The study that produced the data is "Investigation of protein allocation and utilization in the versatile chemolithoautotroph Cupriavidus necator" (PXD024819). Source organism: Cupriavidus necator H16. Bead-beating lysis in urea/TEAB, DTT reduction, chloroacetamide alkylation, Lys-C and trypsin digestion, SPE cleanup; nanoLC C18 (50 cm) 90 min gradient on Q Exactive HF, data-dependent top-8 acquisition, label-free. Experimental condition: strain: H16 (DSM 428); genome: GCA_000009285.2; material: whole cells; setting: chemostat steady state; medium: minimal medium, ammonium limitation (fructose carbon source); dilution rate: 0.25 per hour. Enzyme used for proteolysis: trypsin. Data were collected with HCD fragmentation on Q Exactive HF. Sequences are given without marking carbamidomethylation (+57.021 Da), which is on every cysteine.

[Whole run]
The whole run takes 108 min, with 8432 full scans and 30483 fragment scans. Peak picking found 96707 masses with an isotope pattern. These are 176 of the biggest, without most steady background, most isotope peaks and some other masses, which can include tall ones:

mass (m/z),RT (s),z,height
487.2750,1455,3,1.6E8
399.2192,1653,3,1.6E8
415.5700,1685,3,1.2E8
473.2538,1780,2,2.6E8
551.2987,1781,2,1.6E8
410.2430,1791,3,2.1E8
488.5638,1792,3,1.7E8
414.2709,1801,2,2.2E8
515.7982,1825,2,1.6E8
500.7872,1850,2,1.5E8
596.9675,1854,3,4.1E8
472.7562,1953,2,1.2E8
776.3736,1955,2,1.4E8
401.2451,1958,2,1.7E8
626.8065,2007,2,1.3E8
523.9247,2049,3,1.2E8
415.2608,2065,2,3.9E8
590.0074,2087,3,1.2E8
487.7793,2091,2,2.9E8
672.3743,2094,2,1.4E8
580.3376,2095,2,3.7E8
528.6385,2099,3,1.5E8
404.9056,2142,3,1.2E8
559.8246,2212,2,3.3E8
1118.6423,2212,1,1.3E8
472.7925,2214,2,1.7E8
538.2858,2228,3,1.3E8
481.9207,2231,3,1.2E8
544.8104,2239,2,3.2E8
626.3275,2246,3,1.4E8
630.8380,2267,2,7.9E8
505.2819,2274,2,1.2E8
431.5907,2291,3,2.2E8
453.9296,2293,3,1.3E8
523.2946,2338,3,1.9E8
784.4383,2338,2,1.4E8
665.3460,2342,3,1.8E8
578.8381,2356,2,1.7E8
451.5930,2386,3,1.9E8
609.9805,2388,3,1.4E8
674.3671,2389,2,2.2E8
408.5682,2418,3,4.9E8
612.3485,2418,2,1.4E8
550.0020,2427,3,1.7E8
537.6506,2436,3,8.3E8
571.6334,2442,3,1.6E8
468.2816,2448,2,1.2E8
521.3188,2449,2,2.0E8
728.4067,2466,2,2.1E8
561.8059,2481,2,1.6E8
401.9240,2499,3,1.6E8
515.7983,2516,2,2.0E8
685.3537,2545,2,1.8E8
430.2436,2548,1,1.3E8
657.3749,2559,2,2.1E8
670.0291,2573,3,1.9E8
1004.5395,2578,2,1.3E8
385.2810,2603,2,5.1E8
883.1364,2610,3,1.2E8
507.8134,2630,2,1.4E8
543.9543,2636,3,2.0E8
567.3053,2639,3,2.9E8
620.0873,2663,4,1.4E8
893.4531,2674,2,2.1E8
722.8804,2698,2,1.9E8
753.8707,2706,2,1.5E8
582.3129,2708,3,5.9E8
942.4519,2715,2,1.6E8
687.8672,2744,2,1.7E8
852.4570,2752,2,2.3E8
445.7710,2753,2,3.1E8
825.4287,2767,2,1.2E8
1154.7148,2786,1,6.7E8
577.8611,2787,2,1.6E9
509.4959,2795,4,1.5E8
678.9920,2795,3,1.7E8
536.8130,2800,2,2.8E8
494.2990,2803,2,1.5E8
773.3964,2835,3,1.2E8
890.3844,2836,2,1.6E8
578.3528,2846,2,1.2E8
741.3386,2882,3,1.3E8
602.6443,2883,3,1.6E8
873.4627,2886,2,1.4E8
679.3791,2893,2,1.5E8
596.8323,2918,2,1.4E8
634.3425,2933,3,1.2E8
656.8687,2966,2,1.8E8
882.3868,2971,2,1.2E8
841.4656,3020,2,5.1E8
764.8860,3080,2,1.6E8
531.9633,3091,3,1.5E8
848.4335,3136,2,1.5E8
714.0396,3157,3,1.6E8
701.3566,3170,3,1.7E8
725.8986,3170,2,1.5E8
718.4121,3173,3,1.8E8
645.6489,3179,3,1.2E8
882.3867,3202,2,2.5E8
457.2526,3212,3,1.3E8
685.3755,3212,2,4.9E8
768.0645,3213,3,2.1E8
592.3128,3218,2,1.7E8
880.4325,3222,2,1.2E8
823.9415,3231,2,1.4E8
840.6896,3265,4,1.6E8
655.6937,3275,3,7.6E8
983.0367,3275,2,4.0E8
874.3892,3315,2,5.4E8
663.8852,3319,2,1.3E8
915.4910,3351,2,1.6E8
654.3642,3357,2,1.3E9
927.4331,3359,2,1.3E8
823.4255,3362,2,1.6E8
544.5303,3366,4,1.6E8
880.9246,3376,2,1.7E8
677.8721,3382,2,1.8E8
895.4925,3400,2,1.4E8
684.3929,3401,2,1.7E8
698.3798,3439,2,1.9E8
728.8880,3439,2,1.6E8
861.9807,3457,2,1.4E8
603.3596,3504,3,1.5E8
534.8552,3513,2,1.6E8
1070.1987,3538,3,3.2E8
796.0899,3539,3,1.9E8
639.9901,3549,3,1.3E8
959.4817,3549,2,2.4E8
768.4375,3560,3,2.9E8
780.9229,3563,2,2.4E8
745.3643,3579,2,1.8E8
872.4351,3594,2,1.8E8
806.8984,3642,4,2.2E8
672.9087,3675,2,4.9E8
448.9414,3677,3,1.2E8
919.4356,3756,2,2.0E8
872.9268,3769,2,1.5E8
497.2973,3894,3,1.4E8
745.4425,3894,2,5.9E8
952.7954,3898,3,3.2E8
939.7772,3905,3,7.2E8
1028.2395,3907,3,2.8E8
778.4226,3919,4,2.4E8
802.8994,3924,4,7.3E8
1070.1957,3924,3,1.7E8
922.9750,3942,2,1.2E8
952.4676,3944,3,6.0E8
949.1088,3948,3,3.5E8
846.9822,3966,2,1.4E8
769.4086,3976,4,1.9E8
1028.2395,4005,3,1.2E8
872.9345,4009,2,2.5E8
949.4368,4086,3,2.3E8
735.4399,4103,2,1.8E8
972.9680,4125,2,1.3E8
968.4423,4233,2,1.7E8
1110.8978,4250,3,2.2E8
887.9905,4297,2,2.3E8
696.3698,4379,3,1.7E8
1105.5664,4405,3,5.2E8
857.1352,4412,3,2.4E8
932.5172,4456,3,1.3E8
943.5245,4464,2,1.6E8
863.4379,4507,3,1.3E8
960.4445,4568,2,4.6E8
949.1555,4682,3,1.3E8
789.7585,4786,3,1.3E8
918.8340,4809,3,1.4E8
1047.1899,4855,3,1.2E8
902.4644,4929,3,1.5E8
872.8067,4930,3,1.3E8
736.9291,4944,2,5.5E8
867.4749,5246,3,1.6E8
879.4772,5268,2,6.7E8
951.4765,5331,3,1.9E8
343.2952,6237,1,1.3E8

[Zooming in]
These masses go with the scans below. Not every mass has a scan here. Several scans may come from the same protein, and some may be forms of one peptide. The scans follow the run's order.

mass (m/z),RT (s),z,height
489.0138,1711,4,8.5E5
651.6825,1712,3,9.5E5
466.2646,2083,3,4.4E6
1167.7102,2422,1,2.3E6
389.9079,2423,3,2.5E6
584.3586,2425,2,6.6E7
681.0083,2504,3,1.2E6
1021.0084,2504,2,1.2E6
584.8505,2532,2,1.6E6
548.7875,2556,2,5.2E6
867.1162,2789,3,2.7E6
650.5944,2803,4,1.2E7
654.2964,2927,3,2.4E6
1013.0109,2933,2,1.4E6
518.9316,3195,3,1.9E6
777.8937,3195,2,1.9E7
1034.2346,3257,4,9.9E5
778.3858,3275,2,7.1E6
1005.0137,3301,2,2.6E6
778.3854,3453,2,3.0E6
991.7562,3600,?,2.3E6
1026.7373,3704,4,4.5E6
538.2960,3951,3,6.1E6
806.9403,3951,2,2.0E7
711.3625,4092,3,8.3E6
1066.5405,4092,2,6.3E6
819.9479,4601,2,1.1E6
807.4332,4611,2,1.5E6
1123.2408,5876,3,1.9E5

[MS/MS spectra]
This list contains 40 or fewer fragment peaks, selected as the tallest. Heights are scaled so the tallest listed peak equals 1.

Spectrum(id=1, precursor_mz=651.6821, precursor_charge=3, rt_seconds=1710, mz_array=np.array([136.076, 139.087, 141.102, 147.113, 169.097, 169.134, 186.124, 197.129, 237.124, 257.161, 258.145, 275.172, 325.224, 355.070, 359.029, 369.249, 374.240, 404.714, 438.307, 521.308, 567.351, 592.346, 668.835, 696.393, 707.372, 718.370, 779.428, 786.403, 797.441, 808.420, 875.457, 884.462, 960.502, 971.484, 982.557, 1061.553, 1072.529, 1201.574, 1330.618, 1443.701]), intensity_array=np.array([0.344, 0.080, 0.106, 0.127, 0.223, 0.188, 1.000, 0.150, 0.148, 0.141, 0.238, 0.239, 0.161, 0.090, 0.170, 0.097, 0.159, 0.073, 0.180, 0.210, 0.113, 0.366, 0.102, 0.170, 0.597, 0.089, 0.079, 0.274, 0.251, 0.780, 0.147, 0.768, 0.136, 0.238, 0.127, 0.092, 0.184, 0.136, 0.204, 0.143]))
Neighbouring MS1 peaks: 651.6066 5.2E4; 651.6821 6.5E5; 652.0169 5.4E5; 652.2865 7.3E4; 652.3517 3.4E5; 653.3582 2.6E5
Marked peaks: 147.113 y1; 275.172 y2; 374.240 y3; 521.308 y4; 592.346 y5; 707.372 y6; 808.420 y7; 404.714 y7^2; 971.484 y8; 1072.529 y9; 1201.574 y10; 1330.618 y11; 1443.701 y12; 786.403 y13^2; 884.462 y15^2; 186.124 b2; 982.557 b9; 257.161 y2-H2O; 258.145 y2-NH3; 875.457 y15-H2O^2; 169.097 b2-NH3; 169.134 internal PV-CO; 197.129 internal PV; 325.224 internal KPV; 438.307 internal PVKL; 567.351 internal PVKLE; 696.393 internal PVKLEE; 136.076 immonium Y
Suggested sequence: GKPVKLEETYTN[+0.9840]AFVQK, 99%
From: ABC-type transporter, periplasmic component (H16_A2383, Q0K943)

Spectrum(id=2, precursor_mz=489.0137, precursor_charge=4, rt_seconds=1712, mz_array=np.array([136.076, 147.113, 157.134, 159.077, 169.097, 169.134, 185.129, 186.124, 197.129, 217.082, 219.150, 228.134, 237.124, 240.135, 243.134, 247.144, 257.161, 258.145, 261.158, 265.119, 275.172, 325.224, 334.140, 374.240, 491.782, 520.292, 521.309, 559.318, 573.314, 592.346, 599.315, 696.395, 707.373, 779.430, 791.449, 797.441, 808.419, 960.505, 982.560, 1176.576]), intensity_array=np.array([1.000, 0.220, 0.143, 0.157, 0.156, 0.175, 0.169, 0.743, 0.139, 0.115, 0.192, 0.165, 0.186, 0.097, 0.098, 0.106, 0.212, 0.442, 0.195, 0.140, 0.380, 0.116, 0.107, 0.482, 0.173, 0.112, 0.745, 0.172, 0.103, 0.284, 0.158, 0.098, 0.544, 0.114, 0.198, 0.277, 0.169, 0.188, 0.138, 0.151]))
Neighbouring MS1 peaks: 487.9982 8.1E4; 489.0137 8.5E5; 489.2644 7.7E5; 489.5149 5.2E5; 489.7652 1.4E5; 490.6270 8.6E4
The same neutral mass as scan 1, in a different charge state and at about the same time. Recurring here: that scan's b9, y1, y2, y3, y4, y5, y6 and y7.
Marked peaks: 147.113 y1; 275.172 y2; 374.240 y3; 521.309 y4; 261.158 y4^2; 592.346 y5; 707.373 y6; 808.419 y7; 186.124 b2; 982.560 b9; 491.782 b9^2; 573.314 b10^2; 257.161 y2-H2O; 258.145 y2-NH3; 169.097 b2-NH3; 169.134 internal PV-CO; 197.129 internal PV; 217.082 internal TN[+0.9840]; 219.150 internal FV-CO; 228.134 internal VQ; 237.124 internal TY-CO; 243.134 internal LE; 247.144 internal FV; 265.119 internal TY; 325.224 internal KPV; 334.140 internal N[+0.9840]AF; 696.395 internal PVKLEE; 136.076 immonium Y
Suggested sequence: GKPVKLEETYTN[+0.9840]AFVQK, 99%
From: ABC-type transporter, periplasmic component (H16_A2383, Q0K943)

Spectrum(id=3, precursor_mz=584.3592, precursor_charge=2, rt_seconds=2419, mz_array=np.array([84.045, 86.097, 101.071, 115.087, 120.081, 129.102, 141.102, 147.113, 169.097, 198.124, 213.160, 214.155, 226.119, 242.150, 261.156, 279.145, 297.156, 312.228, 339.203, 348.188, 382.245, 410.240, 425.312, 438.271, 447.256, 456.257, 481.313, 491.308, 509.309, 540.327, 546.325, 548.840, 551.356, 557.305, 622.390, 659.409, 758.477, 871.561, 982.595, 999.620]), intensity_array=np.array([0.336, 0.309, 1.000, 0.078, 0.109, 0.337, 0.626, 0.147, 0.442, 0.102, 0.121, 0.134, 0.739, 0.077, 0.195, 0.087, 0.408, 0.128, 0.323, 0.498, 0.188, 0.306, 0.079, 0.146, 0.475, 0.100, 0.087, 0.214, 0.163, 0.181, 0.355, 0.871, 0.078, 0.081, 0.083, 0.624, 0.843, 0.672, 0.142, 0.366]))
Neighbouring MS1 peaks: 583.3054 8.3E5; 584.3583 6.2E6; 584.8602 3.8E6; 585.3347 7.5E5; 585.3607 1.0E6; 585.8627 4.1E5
Marked peaks: 147.113 y1; 261.156 y2; 348.188 y3; 447.256 y4; 546.325 y5; 659.409 y6; 758.477 y7; 871.561 y8; 999.620 y9; 548.840 y10^2; 169.097 b2; 297.156 b3; 410.240 b4; 509.309 b5; 622.390 b6; 129.102 y1-H2O; 982.595 y9-NH3; 491.308 y9-H2O^2; 540.327 y10-NH3^2; 279.145 b3-H2O; 141.102 a2; 382.245 a4; 481.313 a5; 198.124 internal PQ-CO; 213.160 internal IV; 214.155 internal QI-CO; 226.119 internal PQ; 242.150 internal QI; 312.228 internal VLV; 339.203 internal PQI; 425.312 internal IVLV; 438.271 internal PQIV; 551.356 internal PQIVL; 84.045 immonium Q-NH3; 86.097 immonium L/I; 101.071 immonium Q
Suggested sequence: APQIVLVVSNK, 99%
From: ABC-type transporter, periplasmic component (H16_A2383, Q0K943)

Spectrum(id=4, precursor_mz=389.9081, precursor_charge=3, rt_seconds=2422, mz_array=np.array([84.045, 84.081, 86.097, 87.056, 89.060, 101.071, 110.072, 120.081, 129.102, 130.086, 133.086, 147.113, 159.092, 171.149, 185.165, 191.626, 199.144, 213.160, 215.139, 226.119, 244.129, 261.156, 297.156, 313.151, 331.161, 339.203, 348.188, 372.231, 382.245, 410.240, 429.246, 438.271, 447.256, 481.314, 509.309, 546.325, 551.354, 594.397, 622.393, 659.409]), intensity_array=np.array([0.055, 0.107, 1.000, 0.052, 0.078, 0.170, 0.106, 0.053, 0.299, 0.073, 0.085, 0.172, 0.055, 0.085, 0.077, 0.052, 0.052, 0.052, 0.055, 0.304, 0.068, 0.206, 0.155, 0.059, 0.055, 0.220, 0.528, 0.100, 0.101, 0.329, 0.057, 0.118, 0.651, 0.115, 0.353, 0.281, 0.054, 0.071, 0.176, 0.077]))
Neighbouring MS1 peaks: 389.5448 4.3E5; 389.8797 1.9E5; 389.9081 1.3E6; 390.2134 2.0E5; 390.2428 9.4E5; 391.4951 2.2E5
Same neutral mass as scan 3, at another charge and at about the same time. The peaks in common include that scan's b5, b6, y1, y2, y3, y4, y5 and y6.
Marked peaks: 147.113 y1; 261.156 y2; 348.188 y3; 447.256 y4; 546.325 y5; 659.409 y6; 297.156 b3; 410.240 b4; 509.309 b5; 622.393 b6; 129.102 y1-H2O; 130.086 y1-NH3; 244.129 y2-NH3; 331.161 y3-NH3; 429.246 y4-H2O; 382.245 a4; 481.314 a5; 594.397 a6; 171.149 internal VV-CO; 185.165 internal IV-CO; 199.144 internal VV; 213.160 internal IV; 226.119 internal PQ; 339.203 internal PQI; 438.271 internal PQIV; 551.354 internal PQIVL; 84.045 immonium Q-NH3; 84.081 immonium K-NH3; 86.097 immonium L/I; 87.056 immonium N; 101.071 immonium Q
Suggested sequence: APQIVLVVSNK, 99%
From: ABC-type transporter, periplasmic component (H16_A2383, Q0K943)

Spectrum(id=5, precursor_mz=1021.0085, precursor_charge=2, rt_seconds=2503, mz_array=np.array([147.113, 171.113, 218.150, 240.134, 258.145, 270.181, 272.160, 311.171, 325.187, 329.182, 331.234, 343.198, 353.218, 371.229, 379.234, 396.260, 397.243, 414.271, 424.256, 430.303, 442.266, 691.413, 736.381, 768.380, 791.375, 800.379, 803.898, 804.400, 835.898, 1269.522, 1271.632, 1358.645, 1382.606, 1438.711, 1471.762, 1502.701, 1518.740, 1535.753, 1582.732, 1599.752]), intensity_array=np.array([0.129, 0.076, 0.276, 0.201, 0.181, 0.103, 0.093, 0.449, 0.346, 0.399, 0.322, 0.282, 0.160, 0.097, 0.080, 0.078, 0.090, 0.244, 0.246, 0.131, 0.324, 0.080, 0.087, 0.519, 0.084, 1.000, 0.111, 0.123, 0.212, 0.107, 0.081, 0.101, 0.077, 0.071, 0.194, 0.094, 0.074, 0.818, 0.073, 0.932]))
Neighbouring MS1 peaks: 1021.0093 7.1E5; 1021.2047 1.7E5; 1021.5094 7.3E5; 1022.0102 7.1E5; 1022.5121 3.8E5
Marked peaks: 147.113 y1; 218.150 y2; 331.234 y3; 430.303 y4; 691.413 y6; 1358.645 y12; 1502.701 y14; 1599.752 y15; 800.379 y15^2; 835.898 y16^2; 171.113 b2; 270.181 b3; 371.229 b4; 442.266 b5; 1535.753 y15-CH4SO; 1582.732 y15-NH3; 768.380 y15-CH4SO^2; 791.375 y15-H2O^2; 803.898 y16-CH4SO^2; 353.218 b4-H2O; 424.256 b5-H2O; 414.271 a5; 240.134 internal GVT-H2O; 258.145 internal GVT; 272.160 internal VTA; 329.182 internal GVTA; 804.400 y16-CH4SO^2 iso1
Suggested sequence: IGVTAPGSSTNM[+15.9949]M[+15.9949]ANFVLAK, 99%
From: ABC-type transporter, periplasmic component (H16_A2383, Q0K943)

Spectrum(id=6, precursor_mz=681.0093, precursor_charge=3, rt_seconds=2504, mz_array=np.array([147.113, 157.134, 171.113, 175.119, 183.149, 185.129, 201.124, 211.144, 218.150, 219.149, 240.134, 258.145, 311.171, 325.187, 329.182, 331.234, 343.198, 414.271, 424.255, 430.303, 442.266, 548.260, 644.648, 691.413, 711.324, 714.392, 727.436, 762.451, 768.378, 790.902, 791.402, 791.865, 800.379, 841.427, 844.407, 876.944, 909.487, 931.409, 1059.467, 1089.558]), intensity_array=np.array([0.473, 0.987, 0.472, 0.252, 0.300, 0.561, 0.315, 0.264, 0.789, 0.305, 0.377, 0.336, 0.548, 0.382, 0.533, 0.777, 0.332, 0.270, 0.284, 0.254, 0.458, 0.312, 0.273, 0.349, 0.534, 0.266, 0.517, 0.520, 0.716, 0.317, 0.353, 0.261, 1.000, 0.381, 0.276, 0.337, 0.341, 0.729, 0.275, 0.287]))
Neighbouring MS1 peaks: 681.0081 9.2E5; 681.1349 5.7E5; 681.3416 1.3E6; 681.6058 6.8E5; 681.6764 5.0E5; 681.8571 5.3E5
Same neutral mass as scan 5, at another charge and at about the same time. Shared peaks include scan 5's b2, b5, y1, y2, y3, y4, y6 and y15^2.
Marked peaks: 147.113 y1; 218.150 y2; 331.234 y3; 430.303 y4; 691.413 y6; 762.451 y7; 909.487 y8; 800.379 y15^2; 171.113 b2; 442.266 b5; 201.124 y2-NH3; 768.378 y15-CH4SO^2; 791.865 y15-NH3^2; 424.255 b5-H2O; 414.271 a5; 240.134 internal GVT-H2O; 258.145 internal GVT; 329.182 internal GVTA
Suggested sequence: IGVTAPGSSTNM[+15.9949]M[+15.9949]ANFVLAK, 90%
From: ABC-type transporter, periplasmic component (H16_A2383, Q0K943)

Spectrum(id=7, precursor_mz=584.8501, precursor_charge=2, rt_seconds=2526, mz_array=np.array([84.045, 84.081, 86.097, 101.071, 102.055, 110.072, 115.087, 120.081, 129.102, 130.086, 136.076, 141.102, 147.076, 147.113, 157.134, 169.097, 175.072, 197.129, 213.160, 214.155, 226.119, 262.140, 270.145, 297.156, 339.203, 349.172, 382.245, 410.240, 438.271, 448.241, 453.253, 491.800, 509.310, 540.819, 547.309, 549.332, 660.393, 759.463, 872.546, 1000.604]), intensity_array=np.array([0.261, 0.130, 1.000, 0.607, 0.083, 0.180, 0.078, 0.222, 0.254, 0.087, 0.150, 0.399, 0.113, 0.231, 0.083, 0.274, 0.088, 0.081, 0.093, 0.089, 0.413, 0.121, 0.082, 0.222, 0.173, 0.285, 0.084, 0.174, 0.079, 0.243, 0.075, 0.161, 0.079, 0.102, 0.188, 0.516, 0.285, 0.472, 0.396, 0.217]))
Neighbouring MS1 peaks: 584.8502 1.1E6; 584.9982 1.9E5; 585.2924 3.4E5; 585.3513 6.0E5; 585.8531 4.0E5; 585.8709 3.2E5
Compared with scan 3, this peptide measures about 0.98 Da heavier. Recurring here: that scan's b2, b3, b4, b5 and y1. Shifted by that mass: that scan's y2 to 262.140, y3 to 349.172, y4 to 448.241, y5 to 547.309, y6 to 660.393.
Marked peaks: 147.113 y1; 262.140 y2; 349.172 y3; 448.241 y4; 547.309 y5; 660.393 y6; 759.463 y7; 872.546 y8; 1000.604 y9; 549.332 y10^2; 169.097 b2; 297.156 b3; 410.240 b4; 509.310 b5; 129.102 y1-H2O; 130.086 y1-NH3; 491.800 y9-H2O^2; 540.819 y10-NH3^2; 141.102 a2; 382.245 a4; 213.160 internal IV; 226.119 internal PQ; 339.203 internal PQI; 438.271 internal PQIV; 84.045 immonium Q-NH3; 84.081 immonium K-NH3; 86.097 immonium L/I; 101.071 immonium Q
Suggested sequence: APQIVLVVSN[+0.9840]K, 99%
From: ABC-type transporter, periplasmic component (H16_A2383, Q0K943)

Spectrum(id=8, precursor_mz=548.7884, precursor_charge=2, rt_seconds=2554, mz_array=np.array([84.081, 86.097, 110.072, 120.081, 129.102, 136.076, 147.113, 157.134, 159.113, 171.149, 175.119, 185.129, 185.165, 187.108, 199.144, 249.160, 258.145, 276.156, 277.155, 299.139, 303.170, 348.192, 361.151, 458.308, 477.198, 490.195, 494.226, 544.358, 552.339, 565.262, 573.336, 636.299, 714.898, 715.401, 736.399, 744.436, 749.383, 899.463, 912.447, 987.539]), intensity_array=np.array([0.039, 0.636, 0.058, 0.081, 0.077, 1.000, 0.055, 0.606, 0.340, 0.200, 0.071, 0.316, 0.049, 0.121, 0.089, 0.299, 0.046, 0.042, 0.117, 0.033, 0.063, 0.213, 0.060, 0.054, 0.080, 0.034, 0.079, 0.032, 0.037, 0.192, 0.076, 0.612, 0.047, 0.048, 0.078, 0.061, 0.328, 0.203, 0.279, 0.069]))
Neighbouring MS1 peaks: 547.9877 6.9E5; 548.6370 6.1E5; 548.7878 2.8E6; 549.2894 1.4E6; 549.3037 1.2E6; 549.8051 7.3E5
Marked peaks: 147.113 y1; 276.156 y2; 494.226 y3; 565.262 y4; 636.299 y5; 749.383 y6; 912.447 y7; 185.129 b2; 348.192 b3; 129.102 y1-H2O; 258.145 y2-H2O; 477.198 y3-NH3; 157.134 a2; 249.160 internal LY-CO; 277.155 internal LY; 361.151 internal AAW[+31.9898]; 490.195 internal AAW[+31.9898]E; 84.081 immonium K-NH3; 86.097 immonium L/I; 136.076 immonium Y
Suggested sequence: ALYLAAW[+31.9898]EK, 90%
From: ABC-type transporter, periplasmic component (H16_A2383, Q0K943)

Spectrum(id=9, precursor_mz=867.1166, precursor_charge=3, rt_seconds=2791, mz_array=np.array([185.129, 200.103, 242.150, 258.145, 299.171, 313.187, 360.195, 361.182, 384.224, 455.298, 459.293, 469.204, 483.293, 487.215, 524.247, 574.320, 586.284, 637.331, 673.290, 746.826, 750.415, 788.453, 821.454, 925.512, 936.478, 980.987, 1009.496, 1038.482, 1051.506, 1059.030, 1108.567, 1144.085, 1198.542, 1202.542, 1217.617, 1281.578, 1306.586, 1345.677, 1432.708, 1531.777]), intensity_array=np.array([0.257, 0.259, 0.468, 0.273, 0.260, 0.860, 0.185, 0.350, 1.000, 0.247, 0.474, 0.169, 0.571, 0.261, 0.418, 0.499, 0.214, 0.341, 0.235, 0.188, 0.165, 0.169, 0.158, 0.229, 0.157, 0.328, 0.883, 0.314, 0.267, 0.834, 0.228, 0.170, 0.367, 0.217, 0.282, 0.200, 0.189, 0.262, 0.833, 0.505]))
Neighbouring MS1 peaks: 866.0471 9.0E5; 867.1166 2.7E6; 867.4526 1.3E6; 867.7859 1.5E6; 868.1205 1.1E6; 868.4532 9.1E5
Marked peaks: 459.293 y4; 574.320 y5; 788.453 y7; 925.512 y8; 1217.617 y10; 1345.677 y12; 1432.708 y13; 1531.777 y14; 980.987 y19^2; 1009.496 y20^2; 1059.030 y21^2; 1108.567 y22^2; 1144.085 y23^2; 185.129 b2; 313.187 b3; 384.224 b4; 483.293 b5; 455.298 a5; 200.103 internal QA; 242.150 internal LQ; 299.171 internal QAV
Suggested sequence: ALQAVVGGSADVVSGAYEHTIN[+0.9840]LQAK, 98%
From: ABC-type transporter, periplasmic component (H16_A2383, Q0K943)

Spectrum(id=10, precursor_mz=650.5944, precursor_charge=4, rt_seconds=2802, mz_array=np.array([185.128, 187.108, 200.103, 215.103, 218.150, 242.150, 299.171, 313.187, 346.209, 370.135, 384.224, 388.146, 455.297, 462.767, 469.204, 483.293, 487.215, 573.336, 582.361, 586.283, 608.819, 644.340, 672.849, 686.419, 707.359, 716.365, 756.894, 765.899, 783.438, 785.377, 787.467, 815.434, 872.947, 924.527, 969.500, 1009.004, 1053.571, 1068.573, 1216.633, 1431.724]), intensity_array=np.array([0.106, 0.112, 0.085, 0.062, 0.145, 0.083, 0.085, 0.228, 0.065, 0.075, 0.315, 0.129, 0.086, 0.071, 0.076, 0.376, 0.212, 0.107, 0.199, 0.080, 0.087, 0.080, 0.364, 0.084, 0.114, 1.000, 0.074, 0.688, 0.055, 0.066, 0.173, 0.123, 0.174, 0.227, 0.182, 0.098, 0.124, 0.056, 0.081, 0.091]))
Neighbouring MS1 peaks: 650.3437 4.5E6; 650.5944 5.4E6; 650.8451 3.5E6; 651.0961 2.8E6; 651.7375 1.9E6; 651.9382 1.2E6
Marked peaks: 218.150 y2; 346.209 y3; 573.336 y5; 686.419 y6; 787.467 y7; 924.527 y8; 462.767 y8^2; 1053.571 y9; 1216.633 y10; 608.819 y10^2; 644.340 y11^2; 672.849 y12^2; 1431.724 y13; 716.365 y13^2; 765.899 y14^2; 815.434 y15^2; 872.947 y16^2; 1009.004 y20^2; 185.128 b2; 313.187 b3; 384.224 b4; 483.293 b5; 582.361 b6; 783.438 b9; 969.500 b11; 1068.573 b12; 707.359 y13-H2O^2; 756.894 y14-H2O^2; 455.297 a5; 187.108 internal VS; 200.103 internal QA; 215.103 internal DV; 242.150 internal LQ; 299.171 internal QAV
Suggested sequence: ALQAVVGGSADVVSGAYEHTINLQAK with an M+1 precursor, 99%
From: ABC-type transporter, periplasmic component (H16_A2383, Q0K943)

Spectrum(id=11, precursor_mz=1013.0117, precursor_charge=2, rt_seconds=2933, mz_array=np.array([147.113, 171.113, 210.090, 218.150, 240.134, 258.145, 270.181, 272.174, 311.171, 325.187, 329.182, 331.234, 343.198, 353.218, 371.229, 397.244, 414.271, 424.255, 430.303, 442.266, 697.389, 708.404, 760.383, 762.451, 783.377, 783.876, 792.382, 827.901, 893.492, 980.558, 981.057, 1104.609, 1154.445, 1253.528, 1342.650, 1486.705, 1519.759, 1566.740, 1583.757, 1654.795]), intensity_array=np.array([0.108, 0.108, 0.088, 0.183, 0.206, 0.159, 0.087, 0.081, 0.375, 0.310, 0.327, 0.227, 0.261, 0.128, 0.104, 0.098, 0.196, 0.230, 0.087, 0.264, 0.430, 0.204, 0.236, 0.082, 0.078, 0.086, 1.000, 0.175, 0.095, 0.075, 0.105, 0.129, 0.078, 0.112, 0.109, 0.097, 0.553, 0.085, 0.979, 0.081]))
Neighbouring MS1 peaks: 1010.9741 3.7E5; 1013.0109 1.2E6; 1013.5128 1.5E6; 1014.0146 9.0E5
Relative to scan 5, the neutral mass is about 15.99 Da lighter. Shared peaks include scan 5's b2, b3, b4, b5, y1, y2, y3 and y4. Shifted by that mass, divided by the ion's charge: scan 5's y12 to 1342.650, y14 to 1486.705, y15 to 1583.757, y15^2 to 792.382, y16^2 to 827.901.
Marked peaks: 147.113 y1; 218.150 y2; 331.234 y3; 430.303 y4; 762.451 y7; 893.492 y8; 1342.650 y12; 1486.705 y14; 1583.757 y15; 792.382 y15^2; 1654.795 y16; 827.901 y16^2; 171.113 b2; 270.181 b3; 371.229 b4; 442.266 b5; 1519.759 y15-CH4SO; 1566.740 y15-NH3; 760.383 y15-CH4SO^2; 783.377 y15-H2O^2; 783.876 y15-NH3^2; 353.218 b4-H2O; 424.255 b5-H2O; 414.271 a5; 240.134 internal GVT-H2O; 258.145 internal GVT; 329.182 internal GVTA
Suggested sequence: IGVTAPGSSTNM[+15.9949]MANFVLAK, 95% or IGVTAPGSSTNMM[+15.9949]ANFVLAK, 5%
Same sequence; the site is what is uncertain.
From: ABC-type transporter, periplasmic component (H16_A2383, Q0K943)

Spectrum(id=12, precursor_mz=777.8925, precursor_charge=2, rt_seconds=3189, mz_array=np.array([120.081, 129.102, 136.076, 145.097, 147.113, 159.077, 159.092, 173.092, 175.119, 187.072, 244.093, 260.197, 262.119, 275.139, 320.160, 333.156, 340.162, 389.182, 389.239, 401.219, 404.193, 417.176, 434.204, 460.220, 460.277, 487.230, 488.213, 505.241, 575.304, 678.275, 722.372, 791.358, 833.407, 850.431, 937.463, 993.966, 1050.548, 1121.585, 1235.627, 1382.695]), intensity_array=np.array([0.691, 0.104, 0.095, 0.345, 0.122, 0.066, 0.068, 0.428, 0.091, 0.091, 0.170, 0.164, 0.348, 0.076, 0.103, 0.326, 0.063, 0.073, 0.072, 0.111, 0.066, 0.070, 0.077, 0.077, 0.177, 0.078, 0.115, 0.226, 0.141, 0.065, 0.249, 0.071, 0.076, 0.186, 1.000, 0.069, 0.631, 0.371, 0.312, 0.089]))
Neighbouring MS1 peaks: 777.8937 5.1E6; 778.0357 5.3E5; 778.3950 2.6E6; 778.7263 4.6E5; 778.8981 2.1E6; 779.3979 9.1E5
Marked peaks: 147.113 y1; 260.197 y2; 389.239 y3; 460.277 y4; 575.304 y5; 722.372 y6; 850.431 y7; 937.463 y8; 1050.548 y9; 1121.585 y10; 1235.627 y11; 1382.695 y12; 173.092 b2; 320.160 b3; 434.204 b4; 505.241 b5; 833.407 b8; 129.102 y1-H2O; 417.176 b4-NH3; 487.230 b5-H2O; 488.213 b5-NH3; 145.097 a2; 159.077 internal DA-CO; 187.072 internal DA; 262.119 internal FN; 333.156 internal AFN; 404.193 internal AFNA; 120.081 immonium F
Suggested sequence: TAFNALSQFDAELK, 99%
From: ABC-type transporter, periplasmic component (H16_A2383, Q0K943)

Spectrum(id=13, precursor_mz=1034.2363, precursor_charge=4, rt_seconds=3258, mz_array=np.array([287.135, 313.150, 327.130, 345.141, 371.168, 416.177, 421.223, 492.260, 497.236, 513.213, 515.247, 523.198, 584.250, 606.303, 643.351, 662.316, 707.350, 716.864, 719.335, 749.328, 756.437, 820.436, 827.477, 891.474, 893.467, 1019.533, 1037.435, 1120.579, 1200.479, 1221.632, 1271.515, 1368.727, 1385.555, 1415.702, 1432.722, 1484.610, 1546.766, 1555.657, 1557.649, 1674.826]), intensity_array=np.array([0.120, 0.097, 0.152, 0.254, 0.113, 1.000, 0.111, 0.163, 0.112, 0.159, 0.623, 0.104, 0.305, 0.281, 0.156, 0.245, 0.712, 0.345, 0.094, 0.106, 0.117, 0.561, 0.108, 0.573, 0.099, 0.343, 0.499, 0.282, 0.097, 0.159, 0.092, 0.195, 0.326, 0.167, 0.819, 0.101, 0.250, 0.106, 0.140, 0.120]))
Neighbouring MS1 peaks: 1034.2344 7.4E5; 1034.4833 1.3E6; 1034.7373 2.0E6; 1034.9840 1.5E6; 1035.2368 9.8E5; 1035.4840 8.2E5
Marked peaks: 421.223 y3; 492.260 y4; 606.303 y5; 707.350 y6; 820.436 y7; 891.474 y8; 1019.533 y9; 1120.579 y10; 1221.632 y11; 1432.722 y13; 716.864 y13^2; 1546.766 y14; 1674.826 y15; 345.141 b3; 416.177 b4; 515.247 b5; 662.316 b6; 719.335 b7; 1037.435 b10; 643.351 y6-CH4SO; 756.437 y7-CH4SO; 827.477 y8-CH4SO; 1368.727 y13-CH4SO; 1415.702 y13-NH3; 327.130 b3-H2O; 497.236 b5-H2O; 287.135 internal ASQ; 313.150 internal PNT; 371.168 internal QQN
Suggested sequence: DTQAVFGGNM[+15.9949]PSGCLYASQAFIQQNPNTTQALTNAM[+15.9949]VR, 90%
From: ABC-type transporter, periplasmic component (H16_A2383, Q0K943)

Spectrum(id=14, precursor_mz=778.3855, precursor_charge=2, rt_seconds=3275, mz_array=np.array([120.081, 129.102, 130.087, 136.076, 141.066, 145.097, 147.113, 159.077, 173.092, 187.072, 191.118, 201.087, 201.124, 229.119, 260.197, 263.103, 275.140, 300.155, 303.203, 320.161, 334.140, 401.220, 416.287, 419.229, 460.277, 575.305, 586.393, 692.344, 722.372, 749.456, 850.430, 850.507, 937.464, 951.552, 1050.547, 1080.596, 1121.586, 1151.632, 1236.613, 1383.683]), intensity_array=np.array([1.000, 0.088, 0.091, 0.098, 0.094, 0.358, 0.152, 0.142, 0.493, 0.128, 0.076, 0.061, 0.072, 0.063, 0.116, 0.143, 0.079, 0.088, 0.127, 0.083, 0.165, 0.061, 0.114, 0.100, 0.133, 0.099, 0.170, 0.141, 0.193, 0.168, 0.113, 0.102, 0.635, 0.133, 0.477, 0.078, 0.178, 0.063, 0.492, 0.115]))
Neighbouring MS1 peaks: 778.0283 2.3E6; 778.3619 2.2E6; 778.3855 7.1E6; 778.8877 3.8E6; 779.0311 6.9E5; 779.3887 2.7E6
Against scan 12, this peptide measures about 0.99 Da heavier. Shared peaks include scan 12's y2, y4, y5, y6, y7, y8, y9 and y10. Shifted by that mass: that scan's y11 to 1236.613, y12 to 1383.683.
Marked peaks: 147.113 y1; 260.197 y2; 460.277 y4; 575.305 y5; 722.372 y6; 850.430 y7; 937.464 y8; 1050.547 y9; 1121.586 y10; 1236.613 y11; 1383.683 y12; 692.344 y12^2; 173.092 b2; 320.161 b3; 129.102 y1-H2O; 130.087 y1-NH3; 145.097 a2; 159.077 internal N[+0.9840]A-CO; 187.072 internal N[+0.9840]A; 201.087 internal AE; 201.124 internal LS; 263.103 internal FN[+0.9840]; 300.155 internal N[+0.9840]AL; 334.140 internal AFN[+0.9840]; 120.081 immonium F
Suggested sequence: TAFN[+0.9840]ALSQFDAELK, 99%
From: ABC-type transporter, periplasmic component (H16_A2383, Q0K943)

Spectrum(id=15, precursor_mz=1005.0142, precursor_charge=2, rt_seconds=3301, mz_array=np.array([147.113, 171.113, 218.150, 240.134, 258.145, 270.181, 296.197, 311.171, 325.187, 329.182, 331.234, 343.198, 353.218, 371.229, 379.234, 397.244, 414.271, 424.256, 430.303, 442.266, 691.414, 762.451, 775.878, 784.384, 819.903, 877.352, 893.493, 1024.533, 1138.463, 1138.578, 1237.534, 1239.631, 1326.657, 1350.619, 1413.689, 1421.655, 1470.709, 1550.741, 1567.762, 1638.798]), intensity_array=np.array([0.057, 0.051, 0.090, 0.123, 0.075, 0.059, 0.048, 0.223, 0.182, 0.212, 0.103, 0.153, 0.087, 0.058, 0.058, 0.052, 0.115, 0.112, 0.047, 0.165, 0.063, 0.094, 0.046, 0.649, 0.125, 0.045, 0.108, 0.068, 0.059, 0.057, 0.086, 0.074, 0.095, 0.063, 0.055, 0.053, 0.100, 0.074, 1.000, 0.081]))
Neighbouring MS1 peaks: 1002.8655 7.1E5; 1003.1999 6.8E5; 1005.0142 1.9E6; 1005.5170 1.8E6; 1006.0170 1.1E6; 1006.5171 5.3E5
Relative to scan 11, the neutral mass is about 16.00 Da lighter. The peaks in common include that scan's b4, b5, y1, y2, y3, y4, y7 and y8. Shifted by that mass, divided by the ion's charge: scan 11's y12 to 1326.657, y14 to 1470.709, y15 to 1567.762, y15^2 to 784.384, y16 to 1638.798.
Marked peaks: 147.113 y1; 218.150 y2; 331.234 y3; 430.303 y4; 691.414 y6; 762.451 y7; 893.493 y8; 1024.533 y9; 1138.578 y10; 1239.631 y11; 1326.657 y12; 1413.689 y13; 1470.709 y14; 1567.762 y15; 784.384 y15^2; 1638.798 y16; 819.903 y16^2; 171.113 b2; 270.181 b3; 371.229 b4; 442.266 b5; 1550.741 y15-NH3; 775.878 y15-NH3^2; 353.218 b4-H2O; 424.256 b5-H2O; 414.271 a5; 240.134 internal GVT-H2O; 258.145 internal GVT; 329.182 internal GVTA
Suggested sequence: IGVTAPGSSTNMMANFVLAK, 99%
From: ABC-type transporter, periplasmic component (H16_A2383, Q0K943)

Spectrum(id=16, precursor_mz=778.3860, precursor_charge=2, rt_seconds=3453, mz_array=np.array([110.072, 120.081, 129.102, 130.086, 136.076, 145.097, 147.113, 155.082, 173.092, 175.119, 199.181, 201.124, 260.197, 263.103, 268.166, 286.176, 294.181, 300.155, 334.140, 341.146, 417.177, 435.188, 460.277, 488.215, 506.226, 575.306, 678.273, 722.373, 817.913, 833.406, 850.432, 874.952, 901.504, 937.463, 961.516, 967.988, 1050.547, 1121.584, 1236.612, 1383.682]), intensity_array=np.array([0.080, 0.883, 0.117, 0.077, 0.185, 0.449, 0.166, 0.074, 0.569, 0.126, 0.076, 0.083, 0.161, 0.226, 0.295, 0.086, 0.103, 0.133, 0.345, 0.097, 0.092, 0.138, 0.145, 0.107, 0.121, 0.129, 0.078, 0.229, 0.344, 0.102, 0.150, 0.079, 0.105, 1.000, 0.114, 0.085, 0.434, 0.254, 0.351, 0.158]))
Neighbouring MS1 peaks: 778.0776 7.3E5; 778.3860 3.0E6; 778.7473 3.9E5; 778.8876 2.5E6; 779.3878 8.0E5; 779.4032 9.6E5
The same precursor as scan 14, but 3 min later. The peaks in common include scan 14's y5, y6, y7, y8, y9, y10, y11 and y12.
Marked peaks: 147.113 y1; 260.197 y2; 460.277 y4; 575.306 y5; 722.373 y6; 850.432 y7; 937.463 y8; 1050.547 y9; 1121.584 y10; 1236.612 y11; 1383.682 y12; 173.092 b2; 435.188 b4; 506.226 b5; 129.102 y1-H2O; 130.086 y1-NH3; 833.406 y7-NH3; 155.082 b2-H2O; 417.177 b4-H2O; 488.215 b5-H2O; 145.097 a2; 201.124 internal LS; 263.103 internal FN[+0.9840]; 300.155 internal N[+0.9840]AL; 334.140 internal AFN[+0.9840]; 120.081 immonium F
Suggested sequence: TAFN[+0.9840]ALSQFDAELK, 99%
From: ABC-type transporter, periplasmic component (H16_A2383, Q0K943)

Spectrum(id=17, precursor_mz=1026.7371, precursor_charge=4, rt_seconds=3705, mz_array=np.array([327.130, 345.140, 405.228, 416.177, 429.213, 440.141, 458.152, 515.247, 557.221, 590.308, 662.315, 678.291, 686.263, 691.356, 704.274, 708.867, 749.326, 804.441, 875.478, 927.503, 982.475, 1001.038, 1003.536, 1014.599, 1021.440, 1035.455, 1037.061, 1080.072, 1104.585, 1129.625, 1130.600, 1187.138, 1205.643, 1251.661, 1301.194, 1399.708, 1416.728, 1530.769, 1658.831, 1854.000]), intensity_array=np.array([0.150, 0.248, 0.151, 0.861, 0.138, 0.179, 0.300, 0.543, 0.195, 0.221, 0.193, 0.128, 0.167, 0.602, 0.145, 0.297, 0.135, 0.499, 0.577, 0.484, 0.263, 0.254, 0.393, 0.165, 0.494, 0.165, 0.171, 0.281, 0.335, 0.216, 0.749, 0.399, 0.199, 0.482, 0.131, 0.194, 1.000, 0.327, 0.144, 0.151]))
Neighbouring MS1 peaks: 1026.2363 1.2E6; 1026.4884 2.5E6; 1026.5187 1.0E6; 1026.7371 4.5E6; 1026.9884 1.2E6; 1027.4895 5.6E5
Marked peaks: 405.228 y3; 590.308 y5; 691.356 y6; 804.441 y7; 875.478 y8; 1003.536 y9; 1104.585 y10; 1416.728 y13; 708.867 y13^2; 1530.769 y14; 1658.831 y15; 345.140 b3; 416.177 b4; 515.247 b5; 662.315 b6; 1021.440 b10; 1399.708 y13-NH3; 327.130 b3-H2O; 678.291 internal PSGCLY
Suggested sequence: DTQAVFGGNMPSGCLYASQAFIQQNPNTTQALTNAMVR with an M+2 precursor, 90%
From: ABC-type transporter, periplasmic component (H16_A2383, Q0K943)

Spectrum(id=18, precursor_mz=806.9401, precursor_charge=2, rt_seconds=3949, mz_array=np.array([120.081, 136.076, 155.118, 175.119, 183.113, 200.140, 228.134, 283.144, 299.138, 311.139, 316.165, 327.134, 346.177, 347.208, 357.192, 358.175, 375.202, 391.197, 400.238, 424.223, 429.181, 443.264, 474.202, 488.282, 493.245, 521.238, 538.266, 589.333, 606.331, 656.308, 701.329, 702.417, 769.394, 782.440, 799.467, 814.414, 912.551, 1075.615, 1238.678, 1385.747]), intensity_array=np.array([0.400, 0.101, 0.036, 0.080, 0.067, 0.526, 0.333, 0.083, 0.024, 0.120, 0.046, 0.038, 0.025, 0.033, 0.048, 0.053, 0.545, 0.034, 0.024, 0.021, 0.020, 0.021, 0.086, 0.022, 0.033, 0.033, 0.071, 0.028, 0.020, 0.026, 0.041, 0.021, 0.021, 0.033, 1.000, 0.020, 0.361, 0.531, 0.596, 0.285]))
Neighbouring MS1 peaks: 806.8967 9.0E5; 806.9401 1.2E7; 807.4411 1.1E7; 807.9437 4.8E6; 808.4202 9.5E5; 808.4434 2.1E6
Marked peaks: 175.119 y1; 488.282 y4; 589.333 y5; 702.417 y6; 799.467 y7; 400.238 y7^2; 912.551 y8; 1075.615 y9; 1385.747 y11; 228.134 b2; 375.202 b3; 538.266 b4; 701.329 b5; 814.414 b6; 1238.678 b10; 782.440 y7-NH3; 357.192 b3-H2O; 358.175 b3-NH3; 521.238 b4-NH3; 200.140 a2; 347.208 a3; 283.144 internal FY-CO; 299.138 internal YY-CO; 311.139 internal FY; 327.134 internal YY; 424.223 internal LFY; 474.202 internal FYY; 120.081 immonium F; 136.076 immonium Y
Suggested sequence: NLFYYLPLTIAER, 99%
From: ABC-type transporter, periplasmic component (H16_A2383, Q0K943)

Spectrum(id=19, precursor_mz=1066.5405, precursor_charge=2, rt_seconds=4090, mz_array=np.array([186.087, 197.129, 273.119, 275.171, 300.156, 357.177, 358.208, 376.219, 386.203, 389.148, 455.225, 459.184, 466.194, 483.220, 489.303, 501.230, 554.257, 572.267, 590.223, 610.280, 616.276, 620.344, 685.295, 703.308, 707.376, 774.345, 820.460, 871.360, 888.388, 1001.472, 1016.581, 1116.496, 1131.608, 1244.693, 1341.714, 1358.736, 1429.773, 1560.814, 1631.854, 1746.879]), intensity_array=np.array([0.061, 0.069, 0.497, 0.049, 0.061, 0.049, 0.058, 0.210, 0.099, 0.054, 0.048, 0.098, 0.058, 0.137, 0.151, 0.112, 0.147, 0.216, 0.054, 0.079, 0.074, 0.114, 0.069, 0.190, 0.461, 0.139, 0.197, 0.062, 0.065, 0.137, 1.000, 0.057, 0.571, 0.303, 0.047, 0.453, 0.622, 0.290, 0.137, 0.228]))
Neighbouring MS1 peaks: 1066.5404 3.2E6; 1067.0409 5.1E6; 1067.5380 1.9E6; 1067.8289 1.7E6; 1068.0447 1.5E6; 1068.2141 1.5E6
Marked peaks: 275.171 y2; 376.219 y3; 489.303 y4; 620.344 y5; 707.376 y6; 820.460 y7; 1016.581 y9; 1131.608 y10; 1244.693 y11; 1358.736 y12; 1429.773 y13; 1560.814 y14; 1631.854 y15; 1746.879 y16; 273.119 b3; 386.203 b4; 501.230 b5; 572.267 b6; 703.308 b7; 774.345 b8; 888.388 b9; 1001.472 b10; 1116.496 b11; 358.208 y3-H2O; 1341.714 y12-NH3; 483.220 b5-H2O; 554.257 b6-H2O; 685.295 b7-H2O; 871.360 b9-NH3; 186.087 internal GQ; 197.129 internal PV; 300.156 internal IDA; 357.177 internal QID; 389.148 internal DAMA
Suggested sequence: SGQIDAMANLDPVISMLTQK, 99%
From: ABC-type transporter, periplasmic component (H16_A2383, Q0K943)

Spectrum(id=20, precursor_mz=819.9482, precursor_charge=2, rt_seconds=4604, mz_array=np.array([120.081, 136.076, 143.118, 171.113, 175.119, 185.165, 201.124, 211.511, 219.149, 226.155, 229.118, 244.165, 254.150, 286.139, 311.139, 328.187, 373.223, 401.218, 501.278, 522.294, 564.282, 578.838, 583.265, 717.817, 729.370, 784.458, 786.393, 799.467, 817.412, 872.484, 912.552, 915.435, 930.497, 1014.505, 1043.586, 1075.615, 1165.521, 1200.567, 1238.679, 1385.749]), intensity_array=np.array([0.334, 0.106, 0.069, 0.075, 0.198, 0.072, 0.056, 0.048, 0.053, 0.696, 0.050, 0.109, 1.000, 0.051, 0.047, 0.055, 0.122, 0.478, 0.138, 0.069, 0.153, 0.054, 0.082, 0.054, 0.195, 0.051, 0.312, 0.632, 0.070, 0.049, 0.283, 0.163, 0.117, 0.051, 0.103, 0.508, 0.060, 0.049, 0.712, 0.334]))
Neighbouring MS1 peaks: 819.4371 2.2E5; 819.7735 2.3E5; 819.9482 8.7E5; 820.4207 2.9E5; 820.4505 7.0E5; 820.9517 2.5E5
Relative to scan 18, this peptide measures about 26.02 Da heavier. The peaks in common include scan 18's y1, y7, y8, y9 and y11. Shifted by that mass: that scan's b2 to 254.150, b3 to 401.218, b4 to 564.282.
Marked peaks: 175.119 y1; 799.467 y7; 912.552 y8; 1075.615 y9; 1238.679 y10; 1385.749 y11; 254.150 b2; 401.218 b3; 564.282 b4; 226.155 a2; 373.223 a3; 311.139 internal FY; 120.081 immonium F; 136.076 immonium Y
Suggested sequence: [+26.0157]-NLFYYLPLTIAER, 85%
From: ABC-type transporter, periplasmic component (H16_A2383, Q0K943)

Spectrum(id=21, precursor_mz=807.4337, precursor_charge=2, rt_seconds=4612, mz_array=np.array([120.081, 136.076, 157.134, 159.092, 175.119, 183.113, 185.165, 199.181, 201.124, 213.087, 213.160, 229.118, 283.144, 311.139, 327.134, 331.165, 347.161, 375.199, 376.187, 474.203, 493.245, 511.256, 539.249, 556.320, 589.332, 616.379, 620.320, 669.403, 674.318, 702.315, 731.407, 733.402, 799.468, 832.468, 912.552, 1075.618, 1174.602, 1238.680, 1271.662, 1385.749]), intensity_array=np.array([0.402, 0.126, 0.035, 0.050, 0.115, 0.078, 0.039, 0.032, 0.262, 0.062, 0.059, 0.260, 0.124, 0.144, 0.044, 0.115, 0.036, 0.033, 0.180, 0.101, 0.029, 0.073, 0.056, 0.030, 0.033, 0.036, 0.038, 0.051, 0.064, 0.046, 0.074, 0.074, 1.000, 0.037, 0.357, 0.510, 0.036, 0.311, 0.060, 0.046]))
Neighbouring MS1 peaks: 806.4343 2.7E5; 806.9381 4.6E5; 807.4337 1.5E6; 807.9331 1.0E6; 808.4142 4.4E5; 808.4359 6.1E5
Relative to scan 18, this peptide measures about 0.99 Da heavier. The peaks in common include scan 18's y1, y5, y7, y8, y9 and y11. Moved by the same mass: that scan's b2 to 229.118, b3 to 376.187, b4 to 539.249, b5 to 702.315.
Marked peaks: 175.119 y1; 375.199 y3; 589.332 y5; 799.468 y7; 912.552 y8; 1075.618 y9; 1238.680 y10; 1385.749 y11; 229.118 b2; 376.187 b3; 539.249 b4; 702.315 b5; 201.124 a2; 511.256 a4; 674.318 a5; 283.144 internal FY-CO; 311.139 internal FY; 327.134 internal YY; 474.203 internal FYY; 120.081 immonium F; 136.076 immonium Y
Suggested sequence: N[+0.9840]LFYYLPLTIAER, 98%
From: ABC-type transporter, periplasmic component (H16_A2383, Q0K943)

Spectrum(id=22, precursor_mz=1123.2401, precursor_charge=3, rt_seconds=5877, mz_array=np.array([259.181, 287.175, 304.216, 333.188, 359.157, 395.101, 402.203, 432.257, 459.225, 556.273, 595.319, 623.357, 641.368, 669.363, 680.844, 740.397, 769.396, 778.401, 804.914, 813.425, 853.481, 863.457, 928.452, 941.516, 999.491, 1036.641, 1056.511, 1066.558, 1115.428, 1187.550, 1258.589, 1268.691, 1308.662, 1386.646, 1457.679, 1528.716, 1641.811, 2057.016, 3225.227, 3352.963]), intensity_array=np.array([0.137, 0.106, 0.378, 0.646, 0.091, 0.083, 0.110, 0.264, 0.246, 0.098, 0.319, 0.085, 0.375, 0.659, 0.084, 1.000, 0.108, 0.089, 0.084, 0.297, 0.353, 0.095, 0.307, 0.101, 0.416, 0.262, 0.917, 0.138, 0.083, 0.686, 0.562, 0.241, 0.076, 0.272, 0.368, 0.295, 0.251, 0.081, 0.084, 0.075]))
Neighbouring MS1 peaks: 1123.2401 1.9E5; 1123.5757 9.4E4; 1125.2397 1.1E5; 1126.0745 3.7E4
Marked peaks: nothing assigned
Suggested sequence: none found

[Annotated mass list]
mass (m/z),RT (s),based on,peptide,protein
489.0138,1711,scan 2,GKPVKLEETYTN[+0.9840]AFVQK,"ABC-type transporter, periplasmic component (Q0K943)"
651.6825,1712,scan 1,GKPVKLEETYTN[+0.9840]AFVQK,"ABC-type transporter, periplasmic component (Q0K943)"
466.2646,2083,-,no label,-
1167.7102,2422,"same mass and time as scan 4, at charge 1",APQIVLVVSNK,"ABC-type transporter, periplasmic component (Q0K943)"
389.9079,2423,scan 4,APQIVLVVSNK,"ABC-type transporter, periplasmic component (Q0K943)"
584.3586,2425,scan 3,APQIVLVVSNK,"ABC-type transporter, periplasmic component (Q0K943)"
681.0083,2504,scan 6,IGVTAPGSSTNM[+15.9949]M[+15.9949]ANFVLAK,"ABC-type transporter, periplasmic component (Q0K943)"
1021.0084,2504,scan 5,IGVTAPGSSTNM[+15.9949]M[+15.9949]ANFVLAK,"ABC-type transporter, periplasmic component (Q0K943)"
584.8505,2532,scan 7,APQIVLVVSN[+0.9840]K,"ABC-type transporter, periplasmic component (Q0K943)"
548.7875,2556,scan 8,ALYLAAW[+31.9898]EK,"ABC-type transporter, periplasmic component (Q0K943)"
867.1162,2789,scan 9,ALQAVVGGSADVVSGAYEHTIN[+0.9840]LQAK,"ABC-type transporter, periplasmic component (Q0K943)"
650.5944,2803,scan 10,ALQAVVGGSADVVSGAYEHTINLQAK with an M+1 precursor,"ABC-type transporter, periplasmic component (Q0K943)"
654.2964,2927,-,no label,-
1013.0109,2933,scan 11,IGVTAPGSSTNM[+15.9949]MANFVLAK (site uncertain),"ABC-type transporter, periplasmic component (Q0K943)"
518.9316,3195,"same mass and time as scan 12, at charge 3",TAFNALSQFDAELK,"ABC-type transporter, periplasmic component (Q0K943)"
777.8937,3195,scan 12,TAFNALSQFDAELK,"ABC-type transporter, periplasmic component (Q0K943)"
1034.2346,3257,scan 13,DTQAVFGGNM[+15.9949]PSGCLYASQAFIQQNPNTTQALTNAM[+15.9949]VR,"ABC-type transporter, periplasmic component (Q0K943)"
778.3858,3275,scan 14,TAFN[+0.9840]ALSQFDAELK,"ABC-type transporter, periplasmic component (Q0K943)"
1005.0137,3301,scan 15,IGVTAPGSSTNMMANFVLAK,"ABC-type transporter, periplasmic component (Q0K943)"
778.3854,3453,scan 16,TAFN[+0.9840]ALSQFDAELK,"ABC-type transporter, periplasmic component (Q0K943)"
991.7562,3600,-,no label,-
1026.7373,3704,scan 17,DTQAVFGGNMPSGCLYASQAFIQQNPNTTQALTNAMVR with an M+2 precursor,"ABC-type transporter, periplasmic component (Q0K943)"
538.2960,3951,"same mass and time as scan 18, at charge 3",NLFYYLPLTIAER,"ABC-type transporter, periplasmic component (Q0K943)"
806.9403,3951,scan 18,NLFYYLPLTIAER,"ABC-type transporter, periplasmic component (Q0K943)"
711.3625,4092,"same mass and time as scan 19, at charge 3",SGQIDAMANLDPVISMLTQK,"ABC-type transporter, periplasmic component (Q0K943)"
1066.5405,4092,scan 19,SGQIDAMANLDPVISMLTQK,"ABC-type transporter, periplasmic component (Q0K943)"
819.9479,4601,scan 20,[+26.0157]-NLFYYLPLTIAER,"ABC-type transporter, periplasmic component (Q0K943)"
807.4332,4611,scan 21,N[+0.9840]LFYYLPLTIAER,"ABC-type transporter, periplasmic component (Q0K943)"
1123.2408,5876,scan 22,no label,-

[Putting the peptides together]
- Scans 1, 2, 3, 4, 5, 6, 7, 8, 9, 10, 11, 12, 13, 14, 15, 16, 17, 18, 19, 20 and 21: 9 peptides of ABC-type transporter, periplasmic component (H16_A2383, Q0K943). These scans cover residues 46-58, 80-105, 118-128, 144-163, 188-207, 221-258, 285-293 and 311-341 of its 347 residues.